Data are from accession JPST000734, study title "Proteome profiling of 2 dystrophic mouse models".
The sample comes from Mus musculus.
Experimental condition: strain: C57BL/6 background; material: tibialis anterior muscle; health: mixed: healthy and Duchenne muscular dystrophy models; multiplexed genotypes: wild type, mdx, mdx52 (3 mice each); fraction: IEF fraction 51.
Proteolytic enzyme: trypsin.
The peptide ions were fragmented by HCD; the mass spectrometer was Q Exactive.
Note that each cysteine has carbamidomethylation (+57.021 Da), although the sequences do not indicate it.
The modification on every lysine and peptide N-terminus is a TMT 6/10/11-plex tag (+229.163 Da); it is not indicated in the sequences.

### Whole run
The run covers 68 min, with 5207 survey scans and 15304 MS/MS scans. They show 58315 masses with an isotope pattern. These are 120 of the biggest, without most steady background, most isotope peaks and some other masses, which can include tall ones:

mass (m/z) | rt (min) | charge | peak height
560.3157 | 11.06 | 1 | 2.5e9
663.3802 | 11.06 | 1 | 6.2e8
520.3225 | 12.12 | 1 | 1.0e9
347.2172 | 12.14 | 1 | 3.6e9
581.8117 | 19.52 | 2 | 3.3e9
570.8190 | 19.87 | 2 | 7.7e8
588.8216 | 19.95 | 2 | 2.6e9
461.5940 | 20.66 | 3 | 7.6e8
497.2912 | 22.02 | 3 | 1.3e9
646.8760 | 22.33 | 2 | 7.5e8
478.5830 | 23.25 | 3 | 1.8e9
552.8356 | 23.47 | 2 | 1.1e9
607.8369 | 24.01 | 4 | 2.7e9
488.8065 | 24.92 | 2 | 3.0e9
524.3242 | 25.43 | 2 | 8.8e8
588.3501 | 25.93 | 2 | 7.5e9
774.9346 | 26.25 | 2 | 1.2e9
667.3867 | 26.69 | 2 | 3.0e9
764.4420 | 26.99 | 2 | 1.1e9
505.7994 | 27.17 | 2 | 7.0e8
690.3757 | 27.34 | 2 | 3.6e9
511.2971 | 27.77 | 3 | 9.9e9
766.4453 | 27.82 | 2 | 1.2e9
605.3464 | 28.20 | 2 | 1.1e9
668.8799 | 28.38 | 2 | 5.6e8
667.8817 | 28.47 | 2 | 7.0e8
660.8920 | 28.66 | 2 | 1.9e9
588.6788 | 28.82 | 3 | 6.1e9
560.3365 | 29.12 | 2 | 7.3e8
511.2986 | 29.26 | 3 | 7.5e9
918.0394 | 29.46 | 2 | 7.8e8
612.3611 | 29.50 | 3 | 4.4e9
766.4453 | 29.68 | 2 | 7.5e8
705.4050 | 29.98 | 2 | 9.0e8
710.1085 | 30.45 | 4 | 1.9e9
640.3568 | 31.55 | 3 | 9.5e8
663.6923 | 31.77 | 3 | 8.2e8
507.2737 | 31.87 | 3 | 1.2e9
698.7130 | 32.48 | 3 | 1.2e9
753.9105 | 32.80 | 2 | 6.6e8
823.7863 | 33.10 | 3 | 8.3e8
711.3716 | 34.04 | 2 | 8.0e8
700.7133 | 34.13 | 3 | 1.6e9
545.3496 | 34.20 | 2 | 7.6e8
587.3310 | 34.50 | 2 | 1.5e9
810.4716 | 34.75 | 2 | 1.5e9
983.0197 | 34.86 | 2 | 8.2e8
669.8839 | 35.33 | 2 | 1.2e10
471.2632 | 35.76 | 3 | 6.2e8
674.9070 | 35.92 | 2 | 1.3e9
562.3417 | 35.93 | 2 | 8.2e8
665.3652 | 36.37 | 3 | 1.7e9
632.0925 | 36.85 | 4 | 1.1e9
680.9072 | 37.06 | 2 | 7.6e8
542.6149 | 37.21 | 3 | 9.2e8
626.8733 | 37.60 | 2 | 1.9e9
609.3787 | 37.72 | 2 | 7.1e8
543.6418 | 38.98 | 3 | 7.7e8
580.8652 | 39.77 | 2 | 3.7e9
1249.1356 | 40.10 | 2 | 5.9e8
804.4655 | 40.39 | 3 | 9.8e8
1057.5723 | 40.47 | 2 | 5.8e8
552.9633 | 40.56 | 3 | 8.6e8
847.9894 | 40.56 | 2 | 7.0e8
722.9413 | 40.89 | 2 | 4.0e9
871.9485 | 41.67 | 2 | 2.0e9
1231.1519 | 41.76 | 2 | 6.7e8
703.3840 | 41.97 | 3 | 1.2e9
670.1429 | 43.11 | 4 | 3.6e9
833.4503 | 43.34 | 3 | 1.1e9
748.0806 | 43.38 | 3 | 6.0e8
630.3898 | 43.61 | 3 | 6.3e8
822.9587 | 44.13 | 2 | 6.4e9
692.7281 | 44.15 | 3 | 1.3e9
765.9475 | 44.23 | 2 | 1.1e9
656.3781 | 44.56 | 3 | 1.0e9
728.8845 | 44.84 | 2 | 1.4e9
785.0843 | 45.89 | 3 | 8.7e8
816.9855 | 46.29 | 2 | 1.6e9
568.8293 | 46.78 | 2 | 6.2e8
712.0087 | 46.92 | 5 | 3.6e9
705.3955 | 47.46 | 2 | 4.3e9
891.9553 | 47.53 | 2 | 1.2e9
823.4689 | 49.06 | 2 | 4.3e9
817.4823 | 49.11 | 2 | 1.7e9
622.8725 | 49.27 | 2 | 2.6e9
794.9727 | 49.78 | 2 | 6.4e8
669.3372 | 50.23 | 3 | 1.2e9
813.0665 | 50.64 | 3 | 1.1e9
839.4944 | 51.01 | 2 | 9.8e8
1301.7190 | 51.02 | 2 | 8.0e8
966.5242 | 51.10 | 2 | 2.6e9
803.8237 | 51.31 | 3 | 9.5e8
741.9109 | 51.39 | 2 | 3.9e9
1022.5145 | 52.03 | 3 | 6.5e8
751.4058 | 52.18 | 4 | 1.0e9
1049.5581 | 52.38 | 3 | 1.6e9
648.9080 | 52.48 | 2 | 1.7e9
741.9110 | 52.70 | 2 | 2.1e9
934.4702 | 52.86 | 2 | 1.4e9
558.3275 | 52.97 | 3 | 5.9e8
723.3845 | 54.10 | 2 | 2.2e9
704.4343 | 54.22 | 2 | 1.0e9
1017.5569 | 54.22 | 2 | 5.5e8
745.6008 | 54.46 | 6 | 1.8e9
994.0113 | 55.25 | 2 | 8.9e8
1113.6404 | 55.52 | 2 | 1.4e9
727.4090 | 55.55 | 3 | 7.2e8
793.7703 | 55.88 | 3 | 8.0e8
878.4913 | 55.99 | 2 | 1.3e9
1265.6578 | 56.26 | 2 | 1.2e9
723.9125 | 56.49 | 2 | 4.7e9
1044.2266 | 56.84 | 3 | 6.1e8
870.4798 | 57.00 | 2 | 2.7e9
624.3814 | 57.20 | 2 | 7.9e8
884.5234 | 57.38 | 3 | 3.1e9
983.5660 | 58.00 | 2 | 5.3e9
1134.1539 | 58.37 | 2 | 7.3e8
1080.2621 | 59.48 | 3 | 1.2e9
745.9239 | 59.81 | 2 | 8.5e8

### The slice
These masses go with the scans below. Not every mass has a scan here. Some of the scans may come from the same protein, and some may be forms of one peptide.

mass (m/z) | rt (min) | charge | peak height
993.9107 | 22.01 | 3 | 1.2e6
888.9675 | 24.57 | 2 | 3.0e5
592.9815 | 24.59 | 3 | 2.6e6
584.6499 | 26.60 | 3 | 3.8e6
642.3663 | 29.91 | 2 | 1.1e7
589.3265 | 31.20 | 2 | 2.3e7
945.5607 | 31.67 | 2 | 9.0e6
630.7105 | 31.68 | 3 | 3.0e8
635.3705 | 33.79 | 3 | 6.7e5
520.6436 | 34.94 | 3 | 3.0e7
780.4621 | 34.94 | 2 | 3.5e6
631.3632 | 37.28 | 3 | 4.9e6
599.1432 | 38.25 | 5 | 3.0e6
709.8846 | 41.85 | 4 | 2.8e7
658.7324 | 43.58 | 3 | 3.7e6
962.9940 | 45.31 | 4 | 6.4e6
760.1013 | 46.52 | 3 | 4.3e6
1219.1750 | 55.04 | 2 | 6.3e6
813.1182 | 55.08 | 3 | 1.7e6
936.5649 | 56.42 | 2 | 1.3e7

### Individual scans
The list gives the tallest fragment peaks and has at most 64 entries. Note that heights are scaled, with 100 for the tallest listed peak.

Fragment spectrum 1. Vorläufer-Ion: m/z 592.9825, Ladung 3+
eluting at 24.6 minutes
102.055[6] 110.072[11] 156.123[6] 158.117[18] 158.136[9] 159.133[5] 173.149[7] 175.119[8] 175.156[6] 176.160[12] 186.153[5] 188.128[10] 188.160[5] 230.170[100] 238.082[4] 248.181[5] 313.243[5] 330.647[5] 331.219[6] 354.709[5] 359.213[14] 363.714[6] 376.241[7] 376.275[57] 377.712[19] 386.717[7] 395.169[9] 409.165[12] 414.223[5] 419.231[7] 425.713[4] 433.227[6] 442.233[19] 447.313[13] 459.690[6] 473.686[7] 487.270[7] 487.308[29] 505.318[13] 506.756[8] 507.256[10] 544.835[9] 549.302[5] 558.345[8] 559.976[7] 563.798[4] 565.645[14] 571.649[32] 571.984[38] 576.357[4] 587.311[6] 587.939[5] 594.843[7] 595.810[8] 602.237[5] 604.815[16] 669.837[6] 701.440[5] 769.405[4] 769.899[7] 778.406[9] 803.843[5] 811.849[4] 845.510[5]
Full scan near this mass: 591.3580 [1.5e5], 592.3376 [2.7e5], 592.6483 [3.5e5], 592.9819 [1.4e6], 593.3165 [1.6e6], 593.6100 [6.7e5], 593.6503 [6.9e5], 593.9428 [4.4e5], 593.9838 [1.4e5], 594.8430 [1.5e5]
Interpreted peaks:
  102.055 imm. E
  230.170 intact tag
  376.275 y1
  377.712 b2(2+)
  433.227 b3-18(2+)
  442.233 b3(2+)
  487.308 y2-18
  505.318 y2
  506.756 b4(2+)
  571.649 parent-64(3+)
  571.984 parent-64(3+) iso1
  587.311 parent-17(3+)
  701.440 y4-64
Rank 1: EKEELM(+15.99)EK + a calcium ion in place of two protons (+37.947 Da) (site open)
Probability correct: 0.90

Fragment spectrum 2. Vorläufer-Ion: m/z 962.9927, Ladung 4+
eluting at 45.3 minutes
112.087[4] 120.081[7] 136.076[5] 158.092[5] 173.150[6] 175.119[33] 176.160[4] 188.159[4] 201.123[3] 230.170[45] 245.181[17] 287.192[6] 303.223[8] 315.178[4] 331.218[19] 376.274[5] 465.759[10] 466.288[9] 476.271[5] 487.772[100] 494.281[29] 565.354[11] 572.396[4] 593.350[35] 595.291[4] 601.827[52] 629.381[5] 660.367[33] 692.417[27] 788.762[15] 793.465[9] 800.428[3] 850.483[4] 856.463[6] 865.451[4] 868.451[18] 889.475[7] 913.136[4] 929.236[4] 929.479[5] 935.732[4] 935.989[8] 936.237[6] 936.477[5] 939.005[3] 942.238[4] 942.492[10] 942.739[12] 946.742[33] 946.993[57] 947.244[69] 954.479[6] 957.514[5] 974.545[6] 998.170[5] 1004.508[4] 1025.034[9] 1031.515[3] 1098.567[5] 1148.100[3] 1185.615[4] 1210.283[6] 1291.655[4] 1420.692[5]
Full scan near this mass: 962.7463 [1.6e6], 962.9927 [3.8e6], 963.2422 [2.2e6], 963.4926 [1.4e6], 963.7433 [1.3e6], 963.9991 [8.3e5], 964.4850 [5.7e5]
Interpreted peaks:
  112.087 imm. R-17
  120.081 imm. F
  136.076 imm. Y
  158.092 y1-17
  175.119 y1
  201.123 VT internal
  230.170 intact tag
  303.223 a1
  315.178 TGR internal
  331.218 b1
  466.288 a2
  476.271 b2-18
  487.772 y9(2+)
  494.281 b2
  565.354 a3
  593.350 b3
  601.827 y11(2+)
  629.381 DKVG internal
  660.367 y6
  692.417 b4
  788.762 y20(3+)
  793.465 b5
  850.483 b6
  856.463 y8-17
  868.451 y16(2+)
  913.136 y24(3+)
  946.742 parent-64(4+)
  946.993 parent-64(4+) iso1
  947.244 parent-64(4+) iso2
  954.479 y18(2+)
  957.514 y9-17
  974.545 y9
  1185.615 y11-17
  1420.692 b12-64
Rank 1: TYVVTGNM(+15.99)GSNDKVGDFVATDLDTGRPSTTVR via the M+1 peak
Probability correct: 0.70
Runners-up: TYVVTGNM(+15.99)GSN(+0.98)DKVGDFVATDLDTGRPSTTVR, 0.10; TYVVTGN(+0.98)M(+15.99)GSNDKVGDFVATDLDTGRPSTTVR, 0.05

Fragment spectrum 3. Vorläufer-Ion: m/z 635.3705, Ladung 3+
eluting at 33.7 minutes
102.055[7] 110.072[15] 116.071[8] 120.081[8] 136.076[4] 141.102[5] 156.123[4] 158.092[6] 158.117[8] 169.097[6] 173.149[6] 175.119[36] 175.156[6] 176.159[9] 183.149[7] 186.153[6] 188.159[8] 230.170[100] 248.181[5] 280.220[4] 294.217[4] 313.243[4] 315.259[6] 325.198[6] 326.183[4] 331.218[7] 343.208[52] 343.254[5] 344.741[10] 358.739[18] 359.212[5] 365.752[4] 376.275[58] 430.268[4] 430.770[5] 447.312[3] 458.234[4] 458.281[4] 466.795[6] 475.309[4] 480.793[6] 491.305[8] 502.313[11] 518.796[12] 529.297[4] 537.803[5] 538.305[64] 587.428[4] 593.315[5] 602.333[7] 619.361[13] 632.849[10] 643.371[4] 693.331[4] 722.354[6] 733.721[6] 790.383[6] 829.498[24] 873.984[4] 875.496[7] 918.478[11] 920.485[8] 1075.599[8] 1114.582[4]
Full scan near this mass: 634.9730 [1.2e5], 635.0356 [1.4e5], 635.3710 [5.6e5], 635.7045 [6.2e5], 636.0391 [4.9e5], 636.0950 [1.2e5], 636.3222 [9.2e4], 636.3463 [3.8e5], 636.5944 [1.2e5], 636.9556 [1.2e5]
Interpreted peaks:
  102.055 imm. E
  230.170 intact tag
  294.217 b1(2+)
  358.739 b2(2+)
  376.275 y1
  430.268 b3(2+)
  430.770 b3(2+) iso1
  480.793 b4(2+)
  491.305 y2
  529.297 b5-18(2+)
  538.305 b5(2+)
  587.428 b1
  602.333 y3-17
  619.361 y3
  643.371 b7(2+)
  829.498 y5
  1075.599 b5
Rank 1: KEE(+14.02)TDPLQDK
Probability correct: 0.85
Runners-up: KE(+14.02)ETDPLQDK, 0.05

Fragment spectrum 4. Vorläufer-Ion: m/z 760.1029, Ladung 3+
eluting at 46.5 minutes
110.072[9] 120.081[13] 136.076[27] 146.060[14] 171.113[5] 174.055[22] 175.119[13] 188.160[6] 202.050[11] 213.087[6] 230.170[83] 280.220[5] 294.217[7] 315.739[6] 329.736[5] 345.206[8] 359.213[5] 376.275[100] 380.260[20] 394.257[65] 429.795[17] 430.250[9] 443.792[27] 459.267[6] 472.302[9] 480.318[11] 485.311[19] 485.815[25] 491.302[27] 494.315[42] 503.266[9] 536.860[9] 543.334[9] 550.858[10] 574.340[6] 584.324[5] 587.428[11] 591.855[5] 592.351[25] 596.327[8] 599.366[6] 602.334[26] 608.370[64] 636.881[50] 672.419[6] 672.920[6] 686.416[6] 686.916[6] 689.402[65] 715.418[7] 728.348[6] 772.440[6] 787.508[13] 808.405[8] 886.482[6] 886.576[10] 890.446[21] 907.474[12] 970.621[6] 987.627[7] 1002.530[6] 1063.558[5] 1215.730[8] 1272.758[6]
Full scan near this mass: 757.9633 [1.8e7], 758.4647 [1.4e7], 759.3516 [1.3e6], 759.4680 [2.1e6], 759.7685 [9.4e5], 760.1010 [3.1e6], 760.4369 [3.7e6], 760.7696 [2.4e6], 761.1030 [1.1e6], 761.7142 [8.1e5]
Interpreted peaks:
  230.170 intact tag
  294.217 b1(2+)
  329.736 b2(2+)
  345.206 y4(2+)
  376.275 y1
  394.257 b3(2+)
  443.792 b4(2+)
  485.311 b5-18(2+)
  491.302 y2
  494.315 b5(2+)
  550.858 b6(2+)
  574.340 y3-18
  587.428 b1
  592.351 y3
  599.366 b7-18(2+)
  608.370 b7(2+)
  636.881 b8(2+)
  686.416 b9(2+)
  686.916 b9(2+) iso1
  689.402 y4
  787.508 b3
  886.576 b4
  890.446 y5-17
  907.474 y5
  987.627 b5
  1063.558 y7
  1215.730 b7
  1272.758 b8
Rank 1: KAEVTLDGVW(+31.99)PTDK
Probability correct: 0.90

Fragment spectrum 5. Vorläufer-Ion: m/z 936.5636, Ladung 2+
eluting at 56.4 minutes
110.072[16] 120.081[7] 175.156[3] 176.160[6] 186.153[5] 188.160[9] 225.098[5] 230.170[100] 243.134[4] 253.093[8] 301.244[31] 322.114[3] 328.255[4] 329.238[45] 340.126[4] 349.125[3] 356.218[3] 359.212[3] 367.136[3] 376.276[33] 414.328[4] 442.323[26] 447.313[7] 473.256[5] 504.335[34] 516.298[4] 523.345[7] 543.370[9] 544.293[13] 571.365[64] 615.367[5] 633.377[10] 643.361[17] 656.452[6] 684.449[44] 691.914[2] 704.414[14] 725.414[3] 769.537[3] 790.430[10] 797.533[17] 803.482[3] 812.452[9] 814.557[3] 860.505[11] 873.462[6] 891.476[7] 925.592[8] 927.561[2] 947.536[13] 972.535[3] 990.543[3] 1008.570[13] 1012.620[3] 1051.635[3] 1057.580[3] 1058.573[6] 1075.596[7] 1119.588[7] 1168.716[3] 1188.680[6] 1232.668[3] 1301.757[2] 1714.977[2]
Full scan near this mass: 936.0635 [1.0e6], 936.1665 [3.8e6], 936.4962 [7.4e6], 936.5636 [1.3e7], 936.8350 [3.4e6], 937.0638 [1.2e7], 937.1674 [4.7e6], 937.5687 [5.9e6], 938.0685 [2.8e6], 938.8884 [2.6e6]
Interpreted peaks:
  230.170 intact tag
  243.134 LE internal
  301.244 a1
  329.238 b1
  356.218 LEL internal
  376.276 y1
  414.328 a2
  442.323 b2
  447.313 y2
  504.335 y3
  543.370 a3
  571.365 b3
  615.367 y4-18
  633.377 y4
  656.452 a4
  684.449 b4
  704.414 y5
  769.537 a5
  797.533 b5
  803.482 y6
  860.505 y7
  925.592 b6
  927.561 parent-18(2+)
  947.536 y8
  1012.620 b7
  1051.635 b8-18
  1057.580 y9-18
  1058.573 y9-17
  1075.596 y9
  1168.716 b9
  1188.680 y10
  1301.757 y11
Rank 1: VLELIQSGVAEGAK
Probability correct: 0.99

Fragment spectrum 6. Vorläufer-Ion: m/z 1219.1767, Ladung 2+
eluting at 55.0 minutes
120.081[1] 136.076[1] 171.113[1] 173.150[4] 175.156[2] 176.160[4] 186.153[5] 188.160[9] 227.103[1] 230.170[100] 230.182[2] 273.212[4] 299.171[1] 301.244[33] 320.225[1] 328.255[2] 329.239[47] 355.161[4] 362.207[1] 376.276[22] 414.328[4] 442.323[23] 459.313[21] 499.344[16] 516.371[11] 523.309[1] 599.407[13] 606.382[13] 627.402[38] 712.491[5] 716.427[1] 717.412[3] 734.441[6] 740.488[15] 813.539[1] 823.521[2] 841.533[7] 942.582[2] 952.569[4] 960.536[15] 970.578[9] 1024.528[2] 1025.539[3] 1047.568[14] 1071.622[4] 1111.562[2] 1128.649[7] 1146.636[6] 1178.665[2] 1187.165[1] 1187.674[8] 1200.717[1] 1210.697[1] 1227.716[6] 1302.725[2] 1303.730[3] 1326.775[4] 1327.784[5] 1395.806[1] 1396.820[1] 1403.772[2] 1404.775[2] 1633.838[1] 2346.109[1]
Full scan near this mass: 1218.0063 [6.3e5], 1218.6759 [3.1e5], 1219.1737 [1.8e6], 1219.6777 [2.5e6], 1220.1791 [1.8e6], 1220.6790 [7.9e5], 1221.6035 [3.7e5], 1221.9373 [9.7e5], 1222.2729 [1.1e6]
Interpreted peaks:
  120.081 imm. F
  171.113 LG internal
  227.103 PE internal
  230.170 intact tag
  299.171 LGQ internal
  301.244 a1
  329.239 b1
  355.161 PEQ internal
  376.276 y1
  414.328 a2
  442.323 b2
  459.313 y2-64
  499.344 b3
  523.309 y2
  599.407 a4
  606.382 y3-64
  627.402 b4
  712.491 a5
  734.441 y4-64
  740.488 b5
  813.539 a6
  823.521 b6-18
  841.533 b6
  942.582 a7
  952.569 b7-18
  960.536 y6-64
  970.578 b7
  1024.528 y6
  1047.568 y7-64
  1071.622 b8
  1111.562 y7
  1128.649 b9
  1146.636 y8-64
  1210.697 b10-17
  1227.716 b10
  1302.725 y10-64
  1326.775 b11
  1327.784 b11 iso1
  1395.806 b12-18
  1396.820 b12-18 iso1
  1403.772 y11-64
  1404.775 y11-64 iso1
Rank 1: VLGQLTETGVVSPEQFM(+15.99)K
Probability correct: 0.99

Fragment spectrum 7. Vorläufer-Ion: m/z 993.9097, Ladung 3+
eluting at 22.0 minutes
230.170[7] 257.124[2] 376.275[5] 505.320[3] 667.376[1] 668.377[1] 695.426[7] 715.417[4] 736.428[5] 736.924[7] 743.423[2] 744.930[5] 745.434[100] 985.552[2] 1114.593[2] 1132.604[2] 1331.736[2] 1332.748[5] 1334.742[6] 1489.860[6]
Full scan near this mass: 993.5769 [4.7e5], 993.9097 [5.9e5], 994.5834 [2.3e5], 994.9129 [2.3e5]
Interpreted peaks: none
Rank 1: unknown

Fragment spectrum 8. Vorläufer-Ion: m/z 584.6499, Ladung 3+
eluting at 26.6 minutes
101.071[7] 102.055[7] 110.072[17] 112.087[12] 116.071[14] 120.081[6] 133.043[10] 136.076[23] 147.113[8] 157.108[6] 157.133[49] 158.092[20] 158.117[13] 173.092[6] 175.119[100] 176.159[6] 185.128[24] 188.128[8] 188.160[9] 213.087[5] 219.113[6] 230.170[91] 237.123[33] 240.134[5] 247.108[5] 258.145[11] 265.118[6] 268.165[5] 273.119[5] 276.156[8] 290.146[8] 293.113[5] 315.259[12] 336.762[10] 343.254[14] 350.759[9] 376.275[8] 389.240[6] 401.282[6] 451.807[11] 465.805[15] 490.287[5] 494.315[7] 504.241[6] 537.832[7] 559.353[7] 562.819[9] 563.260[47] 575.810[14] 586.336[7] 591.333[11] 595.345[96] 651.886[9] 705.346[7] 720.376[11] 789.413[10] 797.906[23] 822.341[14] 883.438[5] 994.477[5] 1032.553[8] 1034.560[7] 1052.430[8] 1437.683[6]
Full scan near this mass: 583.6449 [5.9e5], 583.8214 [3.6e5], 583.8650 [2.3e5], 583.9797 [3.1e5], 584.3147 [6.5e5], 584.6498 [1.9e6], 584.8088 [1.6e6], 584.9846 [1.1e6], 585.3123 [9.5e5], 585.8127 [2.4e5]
Interpreted peaks:
  102.055 imm. E
  112.087 imm. R-17
  133.043 imm. C(cam)
  157.108 y1-18
  158.092 y1-17
  175.119 y1
  230.170 intact tag
  273.119 y2-17
  290.146 y2
  315.259 a1
  343.254 b1
  350.759 b2(2+)
  401.282 b3(2+)
  465.805 b4(2+)
  494.315 b5(2+)
  537.832 b6(2+)
  563.260 y4
  586.336 b7-18(2+)
  595.345 b7(2+)
  651.886 b8(2+)
  705.346 y10(2+)
  789.413 b10(2+)
  822.341 y7
  1052.430 y9
Rank 1: LKTEGSDLCDR
Probability correct: 0.99

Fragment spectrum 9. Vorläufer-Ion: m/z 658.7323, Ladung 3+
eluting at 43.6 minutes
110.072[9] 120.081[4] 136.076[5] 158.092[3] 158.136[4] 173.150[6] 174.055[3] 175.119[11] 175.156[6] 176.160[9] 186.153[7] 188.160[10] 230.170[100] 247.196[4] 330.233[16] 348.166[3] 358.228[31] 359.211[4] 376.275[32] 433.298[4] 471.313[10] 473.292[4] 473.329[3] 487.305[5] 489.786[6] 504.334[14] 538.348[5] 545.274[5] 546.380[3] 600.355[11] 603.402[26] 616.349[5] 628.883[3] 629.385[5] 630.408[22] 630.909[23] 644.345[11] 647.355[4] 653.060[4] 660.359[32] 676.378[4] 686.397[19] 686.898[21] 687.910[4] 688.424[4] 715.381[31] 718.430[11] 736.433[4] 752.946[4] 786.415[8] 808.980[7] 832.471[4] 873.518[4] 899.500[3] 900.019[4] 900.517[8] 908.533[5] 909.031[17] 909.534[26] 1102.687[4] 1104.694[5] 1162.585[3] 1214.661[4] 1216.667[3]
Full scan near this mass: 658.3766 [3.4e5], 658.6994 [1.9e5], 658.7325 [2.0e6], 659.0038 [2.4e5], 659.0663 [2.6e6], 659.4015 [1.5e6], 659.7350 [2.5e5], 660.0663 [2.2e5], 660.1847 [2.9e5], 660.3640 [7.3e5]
Interpreted peaks:
  230.170 intact tag
  330.233 a1
  358.228 b1
  376.275 y1
  471.313 b2
  487.305 y2-17
  504.334 y2
  538.348 y5(2+)
  600.355 b3
  603.402 y3
  628.883 b7(2+)
  629.385 b7(2+) iso1
  630.408 y7(2+)
  630.909 y7(2+) iso1
  653.060 parent-17(3+)
  686.397 b8(2+)
  686.898 b8(2+) iso1
  715.381 b4
  718.430 y4
  786.415 b5
  808.980 y10(2+)
  899.500 b6
Rank 1: QLEDALKDVQK
Probability correct: 0.99

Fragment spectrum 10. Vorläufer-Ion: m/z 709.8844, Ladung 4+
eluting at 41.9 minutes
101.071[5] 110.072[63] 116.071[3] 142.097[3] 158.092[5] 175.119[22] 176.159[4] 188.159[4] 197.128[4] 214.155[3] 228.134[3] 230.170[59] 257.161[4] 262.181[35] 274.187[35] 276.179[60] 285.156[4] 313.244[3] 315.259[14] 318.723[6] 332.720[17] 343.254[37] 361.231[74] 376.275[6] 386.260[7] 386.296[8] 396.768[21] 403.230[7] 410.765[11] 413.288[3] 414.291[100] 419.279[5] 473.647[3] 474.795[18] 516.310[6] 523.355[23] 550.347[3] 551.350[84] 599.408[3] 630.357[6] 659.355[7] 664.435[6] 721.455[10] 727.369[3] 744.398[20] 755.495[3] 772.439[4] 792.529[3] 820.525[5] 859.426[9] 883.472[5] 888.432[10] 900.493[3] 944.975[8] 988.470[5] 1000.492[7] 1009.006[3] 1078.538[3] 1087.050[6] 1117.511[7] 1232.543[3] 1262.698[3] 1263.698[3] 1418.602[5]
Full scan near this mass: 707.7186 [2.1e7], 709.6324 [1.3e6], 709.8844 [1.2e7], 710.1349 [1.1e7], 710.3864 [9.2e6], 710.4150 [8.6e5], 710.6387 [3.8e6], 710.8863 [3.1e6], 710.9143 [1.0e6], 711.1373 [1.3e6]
Interpreted peaks:
  101.071 imm. Q
  110.072 imm. H
  158.092 y1-17
  175.119 y1
  228.134 VQ internal
  230.170 intact tag
  257.161 y2-17
  274.187 y2
  276.179 b3(2+)
  285.156 GVQ internal
  315.259 a1
  332.720 b4(2+)
  343.254 b1
  361.231 b5(2+)
  386.296 a2
  403.230 y3
  410.765 b6(2+)
  414.291 b2
  473.647 b9(3+)
  474.795 b7(2+)
  516.310 y4
  523.355 a3
  551.350 b3
  599.408 QIK internal
  630.357 y5
  659.355 KGED internal
  664.435 b4
  721.455 b5
  727.369 y6-17
  744.398 y6
  792.529 a6
  820.525 b6
  859.426 y7
  888.432 y13(2+)
  944.975 y14(2+)
  988.470 y8
  1000.492 y15-17(2+)
  1009.006 y15(2+)
  1078.538 y17-17(2+)
  1087.050 y17(2+)
  1117.511 y9
  1232.543 y10
  1418.602 y12
Rank 1: LAHLGVQIKGEDEEDNNLEVR
Probability correct: 0.99

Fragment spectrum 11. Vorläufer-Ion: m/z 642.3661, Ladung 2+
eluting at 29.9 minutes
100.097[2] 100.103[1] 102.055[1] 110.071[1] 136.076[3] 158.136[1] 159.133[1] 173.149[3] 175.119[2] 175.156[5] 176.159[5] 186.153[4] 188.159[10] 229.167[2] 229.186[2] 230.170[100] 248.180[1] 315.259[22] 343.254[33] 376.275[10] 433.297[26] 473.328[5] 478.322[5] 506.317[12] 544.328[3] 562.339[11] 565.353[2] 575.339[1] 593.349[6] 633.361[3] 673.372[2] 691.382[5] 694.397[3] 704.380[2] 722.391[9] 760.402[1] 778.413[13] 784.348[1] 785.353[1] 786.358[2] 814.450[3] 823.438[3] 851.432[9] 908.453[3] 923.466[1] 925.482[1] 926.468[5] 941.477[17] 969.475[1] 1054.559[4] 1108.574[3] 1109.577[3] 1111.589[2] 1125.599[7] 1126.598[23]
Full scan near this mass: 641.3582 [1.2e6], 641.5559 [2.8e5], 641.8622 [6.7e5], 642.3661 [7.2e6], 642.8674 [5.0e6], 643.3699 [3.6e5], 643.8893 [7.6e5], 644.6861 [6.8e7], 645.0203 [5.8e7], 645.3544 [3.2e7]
Interpreted peaks:
  102.055 imm. E
  136.076 imm. Y
  230.170 intact tag
  315.259 a1
  343.254 b1
  376.275 y1
  433.297 y2
  478.322 a2
  506.317 b2
  544.328 y3-18
  562.339 y3
  565.353 a3
  575.339 b3-18
  593.349 b3
  633.361 parent-18(2+)
  673.372 y4-18
  691.382 y4
  694.397 a4
  704.380 b4-18
  722.391 b4
  760.402 y5-18
  778.413 y5
  823.438 a5
  851.432 b5
  908.453 b6
  923.466 y6-18
  941.477 y6
Rank 1: LYSEEGK
Probability correct: 0.99

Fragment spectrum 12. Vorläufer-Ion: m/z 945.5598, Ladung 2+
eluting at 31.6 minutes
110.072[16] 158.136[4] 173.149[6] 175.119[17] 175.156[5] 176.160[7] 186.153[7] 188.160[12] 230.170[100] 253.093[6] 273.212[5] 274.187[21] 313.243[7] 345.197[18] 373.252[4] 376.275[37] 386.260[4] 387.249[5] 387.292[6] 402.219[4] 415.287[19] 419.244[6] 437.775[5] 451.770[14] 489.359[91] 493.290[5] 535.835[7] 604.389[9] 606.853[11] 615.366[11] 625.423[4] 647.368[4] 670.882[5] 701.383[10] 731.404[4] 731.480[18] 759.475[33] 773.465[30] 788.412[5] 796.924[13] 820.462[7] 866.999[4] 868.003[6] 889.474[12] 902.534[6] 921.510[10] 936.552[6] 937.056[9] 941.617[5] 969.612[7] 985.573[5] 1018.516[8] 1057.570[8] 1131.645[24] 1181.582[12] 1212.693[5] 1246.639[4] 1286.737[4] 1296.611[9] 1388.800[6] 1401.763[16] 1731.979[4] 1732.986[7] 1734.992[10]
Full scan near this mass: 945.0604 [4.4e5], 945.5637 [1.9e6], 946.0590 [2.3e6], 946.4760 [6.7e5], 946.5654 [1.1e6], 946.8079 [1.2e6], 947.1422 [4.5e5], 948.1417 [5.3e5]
Interpreted peaks:
  230.170 intact tag
  345.197 b1
  376.275 y1
  387.292 GK-28 internal
  402.219 b2
  415.287 GK internal
  489.359 y2
  535.835 b6(2+)
  604.389 y3
  625.423 GKPI internal
  701.383 b9(2+)
  731.480 a3
  759.475 b3
  773.465 y10(2+)
  820.462 y5
  921.510 y6
  936.552 parent-18(2+)
  937.056 parent-17(2+)
  941.617 a5
  969.612 b5
  1131.645 y8
  1286.737 b8
  1401.763 b9
Rank 1: N(+0.98)GKPITSEDIK
Probability correct: 0.99

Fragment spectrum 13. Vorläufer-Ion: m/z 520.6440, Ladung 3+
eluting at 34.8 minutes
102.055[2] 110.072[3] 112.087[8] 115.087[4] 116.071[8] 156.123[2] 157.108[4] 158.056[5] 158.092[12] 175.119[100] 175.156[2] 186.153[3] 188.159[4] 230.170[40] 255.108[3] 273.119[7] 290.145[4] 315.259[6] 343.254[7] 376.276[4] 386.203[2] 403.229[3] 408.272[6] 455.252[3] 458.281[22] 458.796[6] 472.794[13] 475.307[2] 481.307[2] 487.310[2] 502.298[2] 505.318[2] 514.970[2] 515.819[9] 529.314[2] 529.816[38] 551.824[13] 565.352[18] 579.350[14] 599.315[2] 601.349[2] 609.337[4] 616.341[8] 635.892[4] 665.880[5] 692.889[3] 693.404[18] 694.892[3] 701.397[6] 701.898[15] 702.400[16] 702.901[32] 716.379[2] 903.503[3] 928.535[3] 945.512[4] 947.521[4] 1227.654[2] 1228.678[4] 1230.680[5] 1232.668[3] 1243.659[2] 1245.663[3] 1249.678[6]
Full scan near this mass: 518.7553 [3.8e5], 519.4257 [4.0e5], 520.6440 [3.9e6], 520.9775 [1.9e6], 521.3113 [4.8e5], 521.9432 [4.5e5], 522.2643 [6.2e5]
Interpreted peaks:
  102.055 imm. E
  112.087 imm. R-17
  157.108 y1-18
  158.092 y1-17
  175.119 y1
  230.170 intact tag
  273.119 y2-17
  290.145 y2
  315.259 a1
  343.254 b1
  386.203 y3-17
  403.229 y3
  408.272 b3(2+)
  458.281 b2
  472.794 b4(2+)
  487.310 KE internal
  502.298 y4
  514.970 parent-17(3+)
  529.816 b5(2+)
  551.824 y7(2+)
  579.350 b6(2+)
  599.315 y5-17
  601.349 KEN internal
  609.337 y8(2+)
  616.341 y5
  635.892 b7(2+)
  693.404 b8(2+)
  716.379 DKEN internal
Rank 1: LDKENVLDR
Probability correct: 0.99

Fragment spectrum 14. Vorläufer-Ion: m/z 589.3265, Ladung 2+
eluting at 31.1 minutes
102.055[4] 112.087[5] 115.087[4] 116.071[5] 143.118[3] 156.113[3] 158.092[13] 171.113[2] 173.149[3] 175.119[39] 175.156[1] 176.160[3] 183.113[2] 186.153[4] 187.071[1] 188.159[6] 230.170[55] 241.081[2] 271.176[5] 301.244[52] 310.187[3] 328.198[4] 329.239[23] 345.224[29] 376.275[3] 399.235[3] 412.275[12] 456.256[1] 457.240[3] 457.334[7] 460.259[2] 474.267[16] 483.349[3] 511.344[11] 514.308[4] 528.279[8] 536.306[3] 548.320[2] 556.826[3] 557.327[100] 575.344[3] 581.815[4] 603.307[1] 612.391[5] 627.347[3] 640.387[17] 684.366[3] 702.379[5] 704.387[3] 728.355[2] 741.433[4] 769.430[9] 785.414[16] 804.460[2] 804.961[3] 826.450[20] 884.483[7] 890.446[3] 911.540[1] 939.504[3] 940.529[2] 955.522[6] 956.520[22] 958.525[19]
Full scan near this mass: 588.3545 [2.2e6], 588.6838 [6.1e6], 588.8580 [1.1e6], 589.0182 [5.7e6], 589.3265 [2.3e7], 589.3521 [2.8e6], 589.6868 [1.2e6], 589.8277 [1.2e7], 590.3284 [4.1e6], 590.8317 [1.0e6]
Interpreted peaks:
  102.055 imm. E
  112.087 imm. R-17
  143.118 GL-28 internal
  158.092 y1-17
  171.113 GL internal
  175.119 y1
  187.071 EG internal
  230.170 intact tag
  271.176 y2-17
  301.244 a1
  328.198 y3-17
  329.239 b1
  345.224 y3
  412.275 b2-64
  456.256 y4-18
  457.240 y4-17
  474.267 y4
  511.344 b3-64
  557.327 b3-18
  575.344 b3
  603.307 y5
  640.387 b4-64
  684.366 y6-18
  702.379 y6
  704.387 b4
  769.430 b5-64
  785.414 y7-64
  826.450 b6-64
  890.446 b6
Rank 1: VM(+15.99)VEEGLR
Probability correct: 0.99

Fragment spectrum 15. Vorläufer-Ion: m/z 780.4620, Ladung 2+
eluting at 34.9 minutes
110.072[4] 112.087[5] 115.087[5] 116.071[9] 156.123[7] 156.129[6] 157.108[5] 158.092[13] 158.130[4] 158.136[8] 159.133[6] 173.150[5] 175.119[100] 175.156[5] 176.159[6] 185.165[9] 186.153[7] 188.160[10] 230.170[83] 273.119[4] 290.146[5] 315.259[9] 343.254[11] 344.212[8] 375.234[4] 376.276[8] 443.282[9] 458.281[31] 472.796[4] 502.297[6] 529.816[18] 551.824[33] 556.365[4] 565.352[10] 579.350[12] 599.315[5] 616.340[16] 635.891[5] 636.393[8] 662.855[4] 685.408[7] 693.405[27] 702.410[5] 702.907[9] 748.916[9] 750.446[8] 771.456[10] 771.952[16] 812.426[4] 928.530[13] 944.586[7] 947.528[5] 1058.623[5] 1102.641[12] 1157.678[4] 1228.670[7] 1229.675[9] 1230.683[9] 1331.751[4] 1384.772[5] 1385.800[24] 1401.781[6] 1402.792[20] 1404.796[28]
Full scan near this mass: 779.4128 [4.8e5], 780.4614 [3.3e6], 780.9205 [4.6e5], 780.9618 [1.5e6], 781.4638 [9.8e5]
The same neutral mass as scan 13, at another charge and at about the same time. The peaks in common include scan 13's b6(2+), b7(2+), b8(2+), y1, y2, y4, y5 and y7(2+).
Interpreted peaks:
  112.087 imm. R-17
  157.108 y1-18
  158.092 y1-17
  175.119 y1
  230.170 intact tag
  273.119 y2-17
  290.146 y2
  315.259 a1
  343.254 b1
  458.281 b2
  472.796 b4(2+)
  502.297 y4
  529.816 b5(2+)
  551.824 y7(2+)
  579.350 b6(2+)
  599.315 y5-17
  616.340 y5
  635.891 b7(2+)
  636.393 b7(2+) iso1
  693.405 b8(2+)
  771.456 parent-18(2+)
  771.952 parent-17(2+)
  944.586 b4
  1058.623 b5
  1102.641 y7
  1385.800 b8
Rank 1: LDKENVLDR
Probability correct: 0.99

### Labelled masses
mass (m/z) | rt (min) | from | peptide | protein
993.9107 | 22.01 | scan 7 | no label | -
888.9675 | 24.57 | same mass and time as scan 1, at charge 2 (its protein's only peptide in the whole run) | EKEELM(+15.99)EK, carrying a calcium ion in place of two protons (+37.947 Da) at an undetermined site | Msn (rests on one peptide)
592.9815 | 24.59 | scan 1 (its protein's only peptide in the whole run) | EKEELM(+15.99)EK plus a calcium ion in place of two protons (+37.947 Da), site not determined | Msn (rests on one peptide)
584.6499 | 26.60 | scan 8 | LKTEGSDLCDR | Rpn1
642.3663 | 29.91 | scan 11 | LYSEEGK | Pfkm (or a close relative)
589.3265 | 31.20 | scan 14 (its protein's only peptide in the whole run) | VM(+15.99)VEEGLR | Abhd16a (rests on one peptide)
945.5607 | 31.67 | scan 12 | N(+0.98)GKPITSEDIK | Pfkm
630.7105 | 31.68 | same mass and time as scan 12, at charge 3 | N(+0.98)GKPITSEDIK | Pfkm
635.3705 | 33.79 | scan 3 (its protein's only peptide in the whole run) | KEE(+14.02)TDPLQDK (site uncertain) | Fam210a (rests on one peptide)
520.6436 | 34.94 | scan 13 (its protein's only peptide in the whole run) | LDKENVLDR | Tpm3 (rests on one peptide)
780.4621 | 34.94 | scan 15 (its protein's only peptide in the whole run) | LDKENVLDR | Tpm3 (rests on one peptide)
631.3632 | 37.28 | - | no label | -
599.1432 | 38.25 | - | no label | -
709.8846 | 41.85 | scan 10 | LAHLGVQIKGEDEEDNNLEVR | Rpn1
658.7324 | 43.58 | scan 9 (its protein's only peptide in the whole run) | QLEDALKDVQK | Uaca (rests on one peptide)
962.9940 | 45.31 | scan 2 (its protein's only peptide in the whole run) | TYVVTGNM(+15.99)GSNDKVGDFVATDLDTGRPSTTVR via the M+1 peak (uncertain) | DSG1 of Homo sapiens, a contaminant (rests on one peptide)
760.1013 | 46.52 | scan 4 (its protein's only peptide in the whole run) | KAEVTLDGVW(+31.99)PTDK | Nup98 (rests on one peptide)
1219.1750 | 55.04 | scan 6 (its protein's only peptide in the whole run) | VLGQLTETGVVSPEQFM(+15.99)K | Gnpnat1 (rests on one peptide)
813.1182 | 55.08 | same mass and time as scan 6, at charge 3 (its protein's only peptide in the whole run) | VLGQLTETGVVSPEQFM(+15.99)K | Gnpnat1 (rests on one peptide)
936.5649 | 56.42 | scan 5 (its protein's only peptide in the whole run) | VLELIQSGVAEGAK | Aldh1a2 (rests on one peptide)

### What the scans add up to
- Scans 8 and 10: 2 peptides of Dolichyl-diphosphooligosaccharide--protein glycosyltransferase subunit 1 (Rpn1, Q91YQ5). These scans cover residues 82-102 and 538-548 of its 608 residues.
- Scans 11 and 12: 2 peptides of ATP-dependent 6-phosphofructokinase, muscle type (Pfkm, P47857). These scans cover residues 270-280 and 643-649 of its 780 residues. 1 of the peptides could also come from a close relative.